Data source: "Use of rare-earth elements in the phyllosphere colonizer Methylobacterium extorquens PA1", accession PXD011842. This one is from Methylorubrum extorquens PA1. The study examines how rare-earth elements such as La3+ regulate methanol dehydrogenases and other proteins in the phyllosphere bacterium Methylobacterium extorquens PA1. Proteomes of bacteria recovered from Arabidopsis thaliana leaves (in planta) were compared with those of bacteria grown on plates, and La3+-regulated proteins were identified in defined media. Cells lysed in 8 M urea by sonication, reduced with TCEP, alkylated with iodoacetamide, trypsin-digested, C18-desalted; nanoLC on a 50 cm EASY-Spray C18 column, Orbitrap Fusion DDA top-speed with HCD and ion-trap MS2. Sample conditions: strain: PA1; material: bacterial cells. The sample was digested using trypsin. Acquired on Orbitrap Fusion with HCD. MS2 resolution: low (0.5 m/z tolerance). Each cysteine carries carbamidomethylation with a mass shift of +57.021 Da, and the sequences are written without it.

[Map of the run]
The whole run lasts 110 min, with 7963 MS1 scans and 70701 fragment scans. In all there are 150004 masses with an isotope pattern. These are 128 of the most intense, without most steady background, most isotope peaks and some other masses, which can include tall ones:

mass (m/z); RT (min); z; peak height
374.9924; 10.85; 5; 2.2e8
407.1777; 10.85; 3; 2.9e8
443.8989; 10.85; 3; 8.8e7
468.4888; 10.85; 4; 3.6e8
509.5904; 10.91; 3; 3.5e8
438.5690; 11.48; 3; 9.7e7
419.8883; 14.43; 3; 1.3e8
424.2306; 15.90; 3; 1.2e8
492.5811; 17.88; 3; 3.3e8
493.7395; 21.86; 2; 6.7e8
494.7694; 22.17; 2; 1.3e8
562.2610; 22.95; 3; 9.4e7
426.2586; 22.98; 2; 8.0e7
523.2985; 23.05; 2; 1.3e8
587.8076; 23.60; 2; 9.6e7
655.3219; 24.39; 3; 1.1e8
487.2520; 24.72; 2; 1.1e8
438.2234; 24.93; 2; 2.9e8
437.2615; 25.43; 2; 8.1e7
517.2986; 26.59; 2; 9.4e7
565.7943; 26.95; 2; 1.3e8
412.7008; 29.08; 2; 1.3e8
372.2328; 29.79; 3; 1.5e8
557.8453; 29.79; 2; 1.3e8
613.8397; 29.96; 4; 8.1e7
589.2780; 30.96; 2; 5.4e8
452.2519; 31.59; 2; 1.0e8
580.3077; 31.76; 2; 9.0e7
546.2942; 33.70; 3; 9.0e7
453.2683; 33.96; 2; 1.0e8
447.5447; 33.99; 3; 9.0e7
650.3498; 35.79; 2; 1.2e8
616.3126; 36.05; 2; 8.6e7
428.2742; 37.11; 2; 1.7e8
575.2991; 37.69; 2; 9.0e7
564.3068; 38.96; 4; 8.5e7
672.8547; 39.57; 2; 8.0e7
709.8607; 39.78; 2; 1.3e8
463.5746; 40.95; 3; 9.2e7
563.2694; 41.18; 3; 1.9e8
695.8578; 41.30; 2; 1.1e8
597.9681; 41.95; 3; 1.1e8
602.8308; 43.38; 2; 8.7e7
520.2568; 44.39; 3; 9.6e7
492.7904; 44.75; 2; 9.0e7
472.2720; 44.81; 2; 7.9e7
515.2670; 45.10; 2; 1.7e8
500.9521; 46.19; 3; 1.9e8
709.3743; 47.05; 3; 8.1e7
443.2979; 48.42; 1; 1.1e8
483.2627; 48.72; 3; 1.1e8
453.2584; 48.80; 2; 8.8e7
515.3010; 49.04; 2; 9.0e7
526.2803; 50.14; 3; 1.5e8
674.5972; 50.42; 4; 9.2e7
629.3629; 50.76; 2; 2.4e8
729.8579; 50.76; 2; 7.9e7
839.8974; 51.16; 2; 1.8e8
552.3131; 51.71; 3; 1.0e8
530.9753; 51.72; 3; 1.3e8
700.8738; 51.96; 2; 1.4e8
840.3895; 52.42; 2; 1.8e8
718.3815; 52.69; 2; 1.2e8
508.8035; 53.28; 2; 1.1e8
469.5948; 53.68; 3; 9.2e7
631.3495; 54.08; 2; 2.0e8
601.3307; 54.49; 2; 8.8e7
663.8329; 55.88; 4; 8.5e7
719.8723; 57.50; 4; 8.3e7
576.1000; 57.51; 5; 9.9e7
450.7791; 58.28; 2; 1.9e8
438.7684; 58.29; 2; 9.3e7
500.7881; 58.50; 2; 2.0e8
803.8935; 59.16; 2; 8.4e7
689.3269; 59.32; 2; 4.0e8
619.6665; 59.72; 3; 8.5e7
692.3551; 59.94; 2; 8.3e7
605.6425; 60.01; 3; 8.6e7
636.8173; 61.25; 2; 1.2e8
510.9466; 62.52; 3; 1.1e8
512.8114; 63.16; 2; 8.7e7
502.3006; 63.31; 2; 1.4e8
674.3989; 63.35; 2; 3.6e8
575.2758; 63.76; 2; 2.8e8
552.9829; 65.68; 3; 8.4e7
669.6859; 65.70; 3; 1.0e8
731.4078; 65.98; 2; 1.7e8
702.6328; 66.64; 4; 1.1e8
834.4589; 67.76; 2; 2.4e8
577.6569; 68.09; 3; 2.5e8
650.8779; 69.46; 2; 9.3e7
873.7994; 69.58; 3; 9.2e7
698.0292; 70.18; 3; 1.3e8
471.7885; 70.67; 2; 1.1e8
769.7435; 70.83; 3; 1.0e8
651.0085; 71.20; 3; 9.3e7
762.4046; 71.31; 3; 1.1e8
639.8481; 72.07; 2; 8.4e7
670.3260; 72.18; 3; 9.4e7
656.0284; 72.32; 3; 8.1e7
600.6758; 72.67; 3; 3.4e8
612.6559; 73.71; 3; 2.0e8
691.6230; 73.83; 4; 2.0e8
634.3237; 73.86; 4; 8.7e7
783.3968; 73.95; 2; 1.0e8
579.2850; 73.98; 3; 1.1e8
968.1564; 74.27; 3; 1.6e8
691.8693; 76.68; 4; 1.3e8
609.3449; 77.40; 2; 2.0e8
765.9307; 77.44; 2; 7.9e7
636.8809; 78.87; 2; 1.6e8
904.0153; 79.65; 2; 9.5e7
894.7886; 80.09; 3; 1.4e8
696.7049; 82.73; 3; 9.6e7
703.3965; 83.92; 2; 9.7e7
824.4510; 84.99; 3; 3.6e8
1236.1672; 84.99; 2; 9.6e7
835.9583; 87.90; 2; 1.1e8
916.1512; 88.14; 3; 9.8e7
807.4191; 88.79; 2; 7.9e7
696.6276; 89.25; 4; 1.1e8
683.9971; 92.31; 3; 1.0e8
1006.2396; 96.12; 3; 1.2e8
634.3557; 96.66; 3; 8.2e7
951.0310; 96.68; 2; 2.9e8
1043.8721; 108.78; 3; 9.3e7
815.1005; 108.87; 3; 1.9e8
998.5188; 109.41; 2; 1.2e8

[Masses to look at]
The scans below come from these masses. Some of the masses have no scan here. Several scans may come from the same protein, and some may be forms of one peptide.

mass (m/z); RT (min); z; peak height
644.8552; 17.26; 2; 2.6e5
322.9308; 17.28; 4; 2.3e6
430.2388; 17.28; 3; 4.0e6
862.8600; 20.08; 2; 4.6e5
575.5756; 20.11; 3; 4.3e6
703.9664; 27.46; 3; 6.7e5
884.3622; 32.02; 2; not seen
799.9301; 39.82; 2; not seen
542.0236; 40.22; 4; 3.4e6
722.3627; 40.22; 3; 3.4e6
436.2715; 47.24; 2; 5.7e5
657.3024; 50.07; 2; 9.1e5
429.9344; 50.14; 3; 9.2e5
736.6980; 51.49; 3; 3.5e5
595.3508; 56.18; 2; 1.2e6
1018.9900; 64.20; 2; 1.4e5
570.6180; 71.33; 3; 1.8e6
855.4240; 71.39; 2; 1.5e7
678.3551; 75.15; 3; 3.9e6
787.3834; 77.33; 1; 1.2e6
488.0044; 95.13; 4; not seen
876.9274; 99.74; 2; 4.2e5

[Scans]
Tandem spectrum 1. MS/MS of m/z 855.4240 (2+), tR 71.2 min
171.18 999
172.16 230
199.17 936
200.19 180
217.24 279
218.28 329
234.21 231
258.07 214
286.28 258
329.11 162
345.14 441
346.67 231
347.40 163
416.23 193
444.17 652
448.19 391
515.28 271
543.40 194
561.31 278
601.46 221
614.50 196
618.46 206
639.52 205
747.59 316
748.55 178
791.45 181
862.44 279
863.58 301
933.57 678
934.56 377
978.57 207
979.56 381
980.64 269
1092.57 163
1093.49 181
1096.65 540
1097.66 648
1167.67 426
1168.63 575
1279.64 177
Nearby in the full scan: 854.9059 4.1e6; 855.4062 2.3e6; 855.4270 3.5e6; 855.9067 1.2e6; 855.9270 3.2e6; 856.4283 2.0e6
Putative peptide: VVSEQAYADWLTEAK
P(correct): 99%
From: Cytochrome c oxidase subunit 2 (Mchl_3587, B7KVJ9, Methylorubrum extorquens)
Annotated peaks: a2 171.18, b2 199.17, y2 218.28, b3 286.28, y3 347.40, y4 448.19, a5 515.28, b5 543.40, y5 561.31, b6 614.50, y11-H2O++ 639.52, y6 747.59, y6 M+1 748.55, y7 862.44, y8 933.57, y8 M+1 934.56, y9 1096.65, y10 1167.67

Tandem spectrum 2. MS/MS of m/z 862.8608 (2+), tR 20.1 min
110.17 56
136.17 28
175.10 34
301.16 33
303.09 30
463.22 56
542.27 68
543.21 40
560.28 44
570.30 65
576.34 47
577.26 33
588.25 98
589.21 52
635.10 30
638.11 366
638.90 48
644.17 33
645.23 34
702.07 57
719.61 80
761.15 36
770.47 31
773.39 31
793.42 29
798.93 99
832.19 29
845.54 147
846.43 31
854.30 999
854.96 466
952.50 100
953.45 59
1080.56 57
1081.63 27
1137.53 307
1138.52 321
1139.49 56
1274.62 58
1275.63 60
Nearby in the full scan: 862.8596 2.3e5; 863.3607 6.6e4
Putative peptide: EGTYHGQCSELCGAR
P(correct): 99%
From: Cytochrome c oxidase subunit 2 (Mchl_3587, B7KVJ9, Methylorubrum extorquens)
Annotated peaks: imm(H) 110.17, imm(Y) 136.17, y1 175.10, y3 303.09, y4 463.22, a5 560.28, b5-H2O 570.30, y5 576.34, b5 588.25, y11++ 638.11, b6 645.23, b7 773.39, parent-H2O++ 854.30, y8 952.50, y8 M+1 953.45, y9 1080.56, y9 M+1 1081.63, y10 1137.53, y11 1274.62

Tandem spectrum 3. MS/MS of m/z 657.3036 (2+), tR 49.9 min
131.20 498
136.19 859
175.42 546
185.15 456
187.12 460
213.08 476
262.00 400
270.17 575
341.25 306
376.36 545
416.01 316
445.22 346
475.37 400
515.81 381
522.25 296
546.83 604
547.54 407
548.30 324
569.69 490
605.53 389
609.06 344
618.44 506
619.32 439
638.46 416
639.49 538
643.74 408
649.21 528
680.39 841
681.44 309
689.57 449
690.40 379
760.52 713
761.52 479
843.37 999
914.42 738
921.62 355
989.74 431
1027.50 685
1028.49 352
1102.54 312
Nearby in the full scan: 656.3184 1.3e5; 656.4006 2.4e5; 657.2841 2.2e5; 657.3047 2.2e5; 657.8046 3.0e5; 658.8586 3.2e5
Putative peptide: ETYCAAAGALMR
P(correct): 90%
From: Uncharacterized protein (KEC54_23535, A0A1P8QP89, Methylorubrum extorquens)
Annotated peaks: imm(Y) 136.19, y1 175.42, b3-H2O 376.36, y5 547.54, y6 618.44, y7 689.57, y8 760.52

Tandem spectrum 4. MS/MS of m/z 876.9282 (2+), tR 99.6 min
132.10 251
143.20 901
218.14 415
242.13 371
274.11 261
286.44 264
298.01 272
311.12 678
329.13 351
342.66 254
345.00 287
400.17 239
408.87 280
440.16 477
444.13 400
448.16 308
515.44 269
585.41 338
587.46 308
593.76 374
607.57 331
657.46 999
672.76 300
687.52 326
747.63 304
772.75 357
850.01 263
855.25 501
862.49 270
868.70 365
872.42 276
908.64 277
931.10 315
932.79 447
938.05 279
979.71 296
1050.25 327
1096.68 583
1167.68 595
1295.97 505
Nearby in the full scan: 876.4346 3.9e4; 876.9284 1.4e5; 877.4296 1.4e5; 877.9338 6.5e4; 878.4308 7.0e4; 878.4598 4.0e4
Relative to scan 1, the neutral mass is about 43.01 Da heavier. Shared peaks include scan 1's y2, y4, y6, y7, y9 and y10. Moved by the same mass: scan 1's b2 to 242.13, b3 to 329.13, b6 to 657.46.
Putative peptide: (carb)-VVSEQAYADWLTEAK
P(correct): 90%
From: Cytochrome c oxidase subunit 2 (Mchl_3587, B7KVJ9, Methylorubrum extorquens)
Annotated peaks: b1 143.20, y2 218.14, b2 242.13, b3 329.13, y4 448.16, b6 657.46, y6 747.63, y7 862.49, y9 1096.68, y10 1167.68, y11 1295.97

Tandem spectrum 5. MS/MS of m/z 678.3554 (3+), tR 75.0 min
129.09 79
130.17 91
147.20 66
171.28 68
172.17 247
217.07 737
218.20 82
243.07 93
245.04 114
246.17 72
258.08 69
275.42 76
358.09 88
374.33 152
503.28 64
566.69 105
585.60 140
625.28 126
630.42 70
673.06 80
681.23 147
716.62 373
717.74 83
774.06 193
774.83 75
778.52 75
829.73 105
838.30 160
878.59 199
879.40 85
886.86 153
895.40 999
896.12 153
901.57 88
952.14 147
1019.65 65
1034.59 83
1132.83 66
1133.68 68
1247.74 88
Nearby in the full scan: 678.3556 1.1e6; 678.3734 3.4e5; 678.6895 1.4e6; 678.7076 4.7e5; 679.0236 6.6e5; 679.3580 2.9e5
Putative peptide: MINQDAIDLFNRVEVGAK
P(correct): 99%
From: L,D-transpeptidase (KEC54_01260, A0A1P8QLA1, Methylorubrum extorquens)
Annotated peaks: y1-H2O 129.09, y1-NH3 130.17, y1 147.20, a2 217.07, b2 245.04, y3-NH3 258.08, y3 275.42, y4 374.33, y5 503.28, y10++ 566.69, y12++ 681.23, y13++ or b12++ 716.62, y14++ 774.06, y15++ 838.30, y16++ 895.40, b8 901.57, y9 1019.65, y10 1132.83, y11 1247.74

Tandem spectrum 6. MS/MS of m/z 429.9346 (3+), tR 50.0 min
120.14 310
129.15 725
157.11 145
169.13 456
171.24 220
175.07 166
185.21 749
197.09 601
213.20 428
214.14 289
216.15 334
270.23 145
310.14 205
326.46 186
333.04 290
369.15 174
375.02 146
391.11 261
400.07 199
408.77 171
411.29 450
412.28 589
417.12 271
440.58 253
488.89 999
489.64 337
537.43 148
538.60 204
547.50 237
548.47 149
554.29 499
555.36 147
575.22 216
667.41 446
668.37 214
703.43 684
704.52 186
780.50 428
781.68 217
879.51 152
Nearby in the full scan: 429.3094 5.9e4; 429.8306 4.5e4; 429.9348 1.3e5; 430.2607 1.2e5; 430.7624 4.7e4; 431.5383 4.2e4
Putative peptide: IVVPVLLHNQR
P(correct): 99%
From: ABC transporter substrate-binding protein (KEC54_07240, A0A2N9AVN4, Methylorubrum extorquens)
Annotated peaks: y1-H2O 157.11, y1 175.07, a2 185.21, b2 213.20, y8+++ 326.46, y6++ 391.11, y3 417.12, y7++ 440.58, y8++ 488.89, y9++ 538.60, y4 554.29, y4 M+1 555.36, y5 667.41, y5 M+1 668.37, y6 780.50, y6 M+1 781.68, y7 879.51

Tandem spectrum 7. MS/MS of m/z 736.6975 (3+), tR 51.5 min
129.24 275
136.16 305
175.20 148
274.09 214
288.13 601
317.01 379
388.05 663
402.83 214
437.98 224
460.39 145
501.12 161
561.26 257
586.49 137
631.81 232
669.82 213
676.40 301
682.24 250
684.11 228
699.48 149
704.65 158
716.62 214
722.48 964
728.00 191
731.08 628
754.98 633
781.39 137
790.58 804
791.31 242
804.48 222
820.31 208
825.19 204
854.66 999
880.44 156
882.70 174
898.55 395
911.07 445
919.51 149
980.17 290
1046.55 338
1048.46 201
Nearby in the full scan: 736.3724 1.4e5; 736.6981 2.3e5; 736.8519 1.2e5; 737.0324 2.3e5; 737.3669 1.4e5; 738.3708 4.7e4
Putative peptide: (carb)-SADALKAPTYVEDKDSGELR
P(correct): 90%
From: Large ribosomal subunit protein bL32 (rpmF, A9W7T2, Methylorubrum extorquens)
Annotated peaks: imm(Y) 136.16, y1 175.20, y2 288.13, b3 317.01, b4 388.05, y7++ 402.83, y8++ 460.39, b5 501.12, y5 561.26, y18+++ 669.82, y6 676.40, b7-H2O 682.24, parent-H2O+++ 731.08, y13++ 754.98, y14-H2O++ 781.39, y14++ 790.58, y7 804.48, y15++ 854.66, b9-H2O 880.44, b9 898.55, y16++ 911.07, y8 919.51, y9 1048.46

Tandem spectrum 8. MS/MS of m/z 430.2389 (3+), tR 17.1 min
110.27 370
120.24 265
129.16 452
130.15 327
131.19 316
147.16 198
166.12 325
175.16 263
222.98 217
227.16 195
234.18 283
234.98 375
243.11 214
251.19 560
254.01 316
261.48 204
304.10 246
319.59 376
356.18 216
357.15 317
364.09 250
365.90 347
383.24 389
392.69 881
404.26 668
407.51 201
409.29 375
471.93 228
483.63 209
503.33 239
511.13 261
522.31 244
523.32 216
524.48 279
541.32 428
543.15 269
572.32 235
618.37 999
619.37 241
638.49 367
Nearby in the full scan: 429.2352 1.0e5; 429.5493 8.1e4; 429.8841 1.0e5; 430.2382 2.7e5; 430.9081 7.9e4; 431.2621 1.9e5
Putative peptide: IHGTLEPHSIGK
P(correct): 99%
From: L,D-transpeptidase (KEC54_01260, A0A1P8QLA1, Methylorubrum extorquens)
Annotated peaks: imm(H) 110.27, y1-H2O 129.16, y1 147.16, b2 251.19, y6++ 319.59, y11+++ 392.69, y4 404.26, b4 409.29, b5 522.31, y5 541.32, y6 638.49

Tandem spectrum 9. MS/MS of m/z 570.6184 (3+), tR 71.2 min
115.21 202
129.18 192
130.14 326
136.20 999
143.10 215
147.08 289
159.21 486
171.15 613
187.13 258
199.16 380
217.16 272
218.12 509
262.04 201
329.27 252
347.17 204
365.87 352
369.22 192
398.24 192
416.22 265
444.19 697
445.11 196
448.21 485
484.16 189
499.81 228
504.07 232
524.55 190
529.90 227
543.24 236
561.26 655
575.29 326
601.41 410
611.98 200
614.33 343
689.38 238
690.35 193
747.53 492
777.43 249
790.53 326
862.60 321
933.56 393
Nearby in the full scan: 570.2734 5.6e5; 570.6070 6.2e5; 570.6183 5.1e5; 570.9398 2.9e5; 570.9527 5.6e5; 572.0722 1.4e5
Same neutral mass as scan 1, in a different charge state and at about the same time. The peaks in common include scan 1's b2, b5, b6, y2, y3, y4, y5 and y8.
Putative peptide: VVSEQAYADWLTEAK
P(correct): 99%
From: Cytochrome c oxidase subunit 2 (Mchl_3587, B7KVJ9, Methylorubrum extorquens)
Annotated peaks: y1-H2O 129.18, y1-NH3 130.14, imm(Y) 136.20, y1 147.08, imm(W) 159.21, a2 171.15, b2 199.16, y2 218.12, y3-H2O 329.27, y3 347.17, b4-NH3 398.24, y4 448.21, b5 543.24, y5 561.26, b10++ 575.29, b6 614.33, b7 777.43, y8 933.56

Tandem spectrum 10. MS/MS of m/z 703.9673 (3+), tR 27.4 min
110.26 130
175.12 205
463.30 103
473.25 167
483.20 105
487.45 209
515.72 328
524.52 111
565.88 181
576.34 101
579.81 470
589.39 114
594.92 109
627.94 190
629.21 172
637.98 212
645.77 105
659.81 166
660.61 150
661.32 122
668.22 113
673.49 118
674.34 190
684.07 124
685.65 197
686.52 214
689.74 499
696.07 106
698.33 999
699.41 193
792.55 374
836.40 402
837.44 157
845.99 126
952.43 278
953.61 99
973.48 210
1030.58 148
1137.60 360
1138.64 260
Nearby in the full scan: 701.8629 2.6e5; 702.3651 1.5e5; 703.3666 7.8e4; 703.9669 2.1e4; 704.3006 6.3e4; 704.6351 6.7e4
Against scan 2, this peptide measures about 385.17 Da heavier. Shared peaks include scan 2's y1, y4, y5, y8, y10 and y11++. Shifted by that mass: scan 2's b5 to 973.48 (b8 here), b6 to 1030.58 (b9 here).
Putative peptide: (carb)-ADREGTYHGQCSELCGAR
P(correct): 55%
From: Cytochrome c oxidase subunit 2 (Mchl_3587, B7KVJ9, Methylorubrum extorquens), if the peptide is right
Annotated peaks: imm(H) 110.26, y1 175.12, y4 463.30, b8++ 487.45, b9++ 515.72, y5 576.34, b10++ 579.81, y16+++ 627.94, y11++ 637.98, b11++ 659.81, b6 673.49, parent-H2O+++ 698.33, y7 792.55, b7 836.40, b7 M+1 837.44, y8 952.43, y8 M+1 953.61, b8 973.48, b9 1030.58, y10 1137.60, y10 M+1 1138.64

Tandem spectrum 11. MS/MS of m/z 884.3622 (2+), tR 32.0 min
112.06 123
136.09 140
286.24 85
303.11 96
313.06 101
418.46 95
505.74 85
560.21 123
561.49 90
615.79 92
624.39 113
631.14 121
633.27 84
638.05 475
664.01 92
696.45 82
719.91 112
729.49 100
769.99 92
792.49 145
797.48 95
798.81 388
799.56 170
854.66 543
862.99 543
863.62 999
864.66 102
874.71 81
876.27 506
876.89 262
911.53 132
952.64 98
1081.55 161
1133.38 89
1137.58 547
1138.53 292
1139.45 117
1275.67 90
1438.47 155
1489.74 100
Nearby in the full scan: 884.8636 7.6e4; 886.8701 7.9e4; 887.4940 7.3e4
Against scan 2, the neutral mass is about 43.00 Da heavier. Shared peaks include that scan's y8, y10 and y11++. Moved by the same mass: that scan's b5 to 631.14.
Putative peptide: (carb)-EGTYHGQCSELCGAR
P(correct): 80%
From: Cytochrome c oxidase subunit 2 (Mchl_3587, B7KVJ9, Methylorubrum extorquens), if the peptide is right
Annotated peaks: imm(Y) 136.09, y3-NH3 286.24, y3 or a3 303.11, b3-H2O 313.06, b5 631.14, y11++ 638.05, y13++ 769.99, y7 792.49, b14++ 797.48, y14++ 798.81, parent-NH3++ 876.27, y8 952.64, y10 1137.58, y10 M+1 1138.53

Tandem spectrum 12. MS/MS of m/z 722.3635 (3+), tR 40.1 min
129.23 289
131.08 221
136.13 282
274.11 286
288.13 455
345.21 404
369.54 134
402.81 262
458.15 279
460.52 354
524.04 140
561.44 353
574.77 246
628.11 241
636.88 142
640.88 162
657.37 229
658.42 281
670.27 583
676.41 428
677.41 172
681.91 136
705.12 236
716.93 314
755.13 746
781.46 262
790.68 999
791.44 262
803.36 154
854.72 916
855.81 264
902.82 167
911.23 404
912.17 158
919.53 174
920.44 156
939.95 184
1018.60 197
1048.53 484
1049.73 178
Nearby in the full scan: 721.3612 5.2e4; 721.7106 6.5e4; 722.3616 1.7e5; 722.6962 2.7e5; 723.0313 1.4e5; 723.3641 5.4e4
Against scan 7, this peptide measures about 43.00 Da lighter. Recurring here: that scan's y7++, y8, y8++, y9, y13++, y14++, y15++ and y16++. Shifted by that mass: scan 7's b3 to 274.11, b4 to 345.21, b5 to 458.15.
Putative peptide: SADALKAPTYVEDKDSGELR
P(correct): 99%
From: Large ribosomal subunit protein bL32 (rpmF, A9W7T2, Methylorubrum extorquens)
Annotated peaks: a2 131.08, imm(Y) 136.13, b3 274.11, y2 288.13, b4 345.21, y7++ 402.81, b5 458.15, y8++ 460.52, y5 561.44, y10++ 574.77, b7 657.37, y6-H2O or b19-H2O+++ 658.42, y6 676.41, y6 M+1 677.41, y13++ 755.13, y14-H2O++ 781.46, y14++ 790.68, b15++ 803.36, y15++ 854.72, y16++ 911.23, y8 919.53, b10 1018.60, y9 1048.53

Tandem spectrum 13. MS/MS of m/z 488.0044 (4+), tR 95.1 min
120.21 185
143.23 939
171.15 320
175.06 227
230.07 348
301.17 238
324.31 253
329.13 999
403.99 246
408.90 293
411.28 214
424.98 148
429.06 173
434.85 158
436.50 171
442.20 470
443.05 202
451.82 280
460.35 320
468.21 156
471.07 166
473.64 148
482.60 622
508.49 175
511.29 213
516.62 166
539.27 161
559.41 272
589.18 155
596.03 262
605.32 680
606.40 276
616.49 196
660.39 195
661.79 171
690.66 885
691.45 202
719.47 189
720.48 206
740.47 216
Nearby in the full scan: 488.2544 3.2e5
Putative peptide: no reliable match

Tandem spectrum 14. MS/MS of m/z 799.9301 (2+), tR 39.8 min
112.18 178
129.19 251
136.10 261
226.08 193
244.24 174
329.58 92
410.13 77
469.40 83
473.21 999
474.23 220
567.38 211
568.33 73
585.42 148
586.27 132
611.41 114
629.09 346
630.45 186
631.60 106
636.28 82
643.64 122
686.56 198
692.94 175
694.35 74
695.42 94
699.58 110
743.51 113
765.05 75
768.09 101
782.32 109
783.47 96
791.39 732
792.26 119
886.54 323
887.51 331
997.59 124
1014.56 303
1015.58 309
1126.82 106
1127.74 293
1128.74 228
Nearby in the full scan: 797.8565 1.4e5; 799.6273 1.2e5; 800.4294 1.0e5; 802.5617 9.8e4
Putative peptide: EVDKLQSGLGVPGGSR
P(correct): 90%
From: L,D-transpeptidase (KEC54_01260, A0A1P8QLA1, Methylorubrum extorquens)
Annotated peaks: y2-H2O 244.24, y5 473.21, y5 M+1 474.23, b5-H2O 567.38, b5 585.42, y7-H2O 611.41, b6-H2O 695.42, b7-H2O or y9-NH3 782.32, parent-H2O++ 791.39, y10 886.54, y11-NH3 997.59, y11 1014.56, b11 1126.82, y12 1127.74, y12 M+1 1128.74

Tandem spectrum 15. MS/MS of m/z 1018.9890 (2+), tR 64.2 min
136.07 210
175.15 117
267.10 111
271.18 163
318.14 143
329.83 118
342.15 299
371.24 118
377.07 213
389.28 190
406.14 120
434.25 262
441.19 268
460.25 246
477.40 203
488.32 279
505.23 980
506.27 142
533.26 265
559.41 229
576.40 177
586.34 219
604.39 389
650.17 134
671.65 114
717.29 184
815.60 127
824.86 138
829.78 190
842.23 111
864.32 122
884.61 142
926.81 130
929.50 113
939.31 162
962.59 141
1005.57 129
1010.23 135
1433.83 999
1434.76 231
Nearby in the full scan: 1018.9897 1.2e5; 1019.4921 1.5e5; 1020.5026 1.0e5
Putative peptide: AAYAGAVPTDYGAYGYTAVR
P(correct): 90%
From: ABC transporter substrate-binding protein (KEC54_07240, A0A2N9AVN4, Methylorubrum extorquens)
Annotated peaks: imm(Y) 136.07, y1 175.15, b4 377.07, a5 406.14, b5 434.25, a6 477.40, b6 505.23, b6 M+1 506.27, a7 576.40, b7-H2O 586.34, b7 604.39, y13++ 717.29, parent-H2O++ 1010.23, y13 1433.83, y13 M+1 1434.76

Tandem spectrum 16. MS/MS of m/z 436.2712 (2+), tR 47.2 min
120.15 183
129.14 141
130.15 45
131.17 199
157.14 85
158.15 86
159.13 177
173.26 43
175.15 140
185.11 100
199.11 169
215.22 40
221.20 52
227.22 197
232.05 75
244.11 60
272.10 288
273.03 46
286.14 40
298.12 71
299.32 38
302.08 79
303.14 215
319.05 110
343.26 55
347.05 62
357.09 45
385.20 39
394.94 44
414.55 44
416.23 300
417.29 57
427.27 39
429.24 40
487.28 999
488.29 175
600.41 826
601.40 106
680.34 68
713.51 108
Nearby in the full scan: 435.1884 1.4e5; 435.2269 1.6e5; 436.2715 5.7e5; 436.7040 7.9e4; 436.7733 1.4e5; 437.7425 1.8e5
Putative peptide: SAILAIAGR
P(correct): 90%
Close rivals: SALIAQLR (5%)
Different peptides fit this precursor.
From: Glucokinase (KEC54_25330, A0AAX3WE28, Methylorubrum extorquens)
Annotated peaks under the best match: a2 131.17, y1-H2O 157.14, y1-NH3 158.15, b2 159.13, y1 175.15, y2 232.05, b3 272.10, y3-NH3 286.14, y3 303.14, b4 385.20, y4 416.23, y4 M+1 417.29, parent-H2O++ 427.27, y5 487.28, y5 M+1 488.29, y6 600.41, y6 M+1 601.40, y7 713.51

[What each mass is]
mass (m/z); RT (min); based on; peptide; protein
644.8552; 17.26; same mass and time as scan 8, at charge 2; IHGTLEPHSIGK; L,D-transpeptidase (A0A1P8QLA1)
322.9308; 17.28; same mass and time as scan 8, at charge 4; IHGTLEPHSIGK; L,D-transpeptidase (A0A1P8QLA1)
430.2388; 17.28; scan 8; IHGTLEPHSIGK; L,D-transpeptidase (A0A1P8QLA1)
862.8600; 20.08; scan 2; EGTYHGQCSELCGAR; Cytochrome c oxidase subunit 2 (B7KVJ9)
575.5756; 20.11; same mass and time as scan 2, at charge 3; EGTYHGQCSELCGAR; Cytochrome c oxidase subunit 2 (B7KVJ9)
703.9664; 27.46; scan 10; (carb)-ADREGTYHGQCSELCGAR (uncertain); Cytochrome c oxidase subunit 2 (B7KVJ9), if the peptide is right
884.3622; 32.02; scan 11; (carb)-EGTYHGQCSELCGAR (uncertain); Cytochrome c oxidase subunit 2 (B7KVJ9), if the peptide is right
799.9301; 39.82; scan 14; EVDKLQSGLGVPGGSR; L,D-transpeptidase (A0A1P8QLA1)
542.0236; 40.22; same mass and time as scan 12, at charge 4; SADALKAPTYVEDKDSGELR; rpmF
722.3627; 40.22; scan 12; SADALKAPTYVEDKDSGELR; rpmF
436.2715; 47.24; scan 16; SAILAIAGR; Glucokinase (A0AAX3WE28)
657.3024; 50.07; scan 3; ETYCAAAGALMR; Uncharacterized protein (A0A1P8QP89)
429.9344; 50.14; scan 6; IVVPVLLHNQR; ABC transporter substrate-binding protein (A0A2N9AVN4)
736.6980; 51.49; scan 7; (carb)-SADALKAPTYVEDKDSGELR; rpmF
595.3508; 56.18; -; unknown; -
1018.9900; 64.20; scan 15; AAYAGAVPTDYGAYGYTAVR; ABC transporter substrate-binding protein (A0A2N9AVN4)
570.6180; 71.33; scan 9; VVSEQAYADWLTEAK; Cytochrome c oxidase subunit 2 (B7KVJ9)
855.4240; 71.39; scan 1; VVSEQAYADWLTEAK; Cytochrome c oxidase subunit 2 (B7KVJ9)
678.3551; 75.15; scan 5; MINQDAIDLFNRVEVGAK; L,D-transpeptidase (A0A1P8QLA1)
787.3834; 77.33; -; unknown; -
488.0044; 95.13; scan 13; unknown; -
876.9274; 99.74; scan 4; (carb)-VVSEQAYADWLTEAK; Cytochrome c oxidase subunit 2 (B7KVJ9)

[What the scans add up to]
- Scans 1, 2, 4 and 9: 2 peptides of Cytochrome c oxidase subunit 2 (Mchl_3587, B7KVJ9, Methylorubrum extorquens). These scans cover residues 225-239 and 249-263 of its 279 residues. Scans 10 and 11 may belong here too.
- Scans 5, 8 and 14: 3 peptides of L,D-transpeptidase (KEC54_01260, A0A1P8QLA1, Methylorubrum extorquens). These scans cover residues 227-242, 263-274 and 283-300 of its 305 residues.
- Scans 6 and 15: 2 peptides of ABC transporter substrate-binding protein (KEC54_07240, A0A2N9AVN4, Methylorubrum extorquens). These scans cover residues 262-272 and 309-328 of its 415 residues.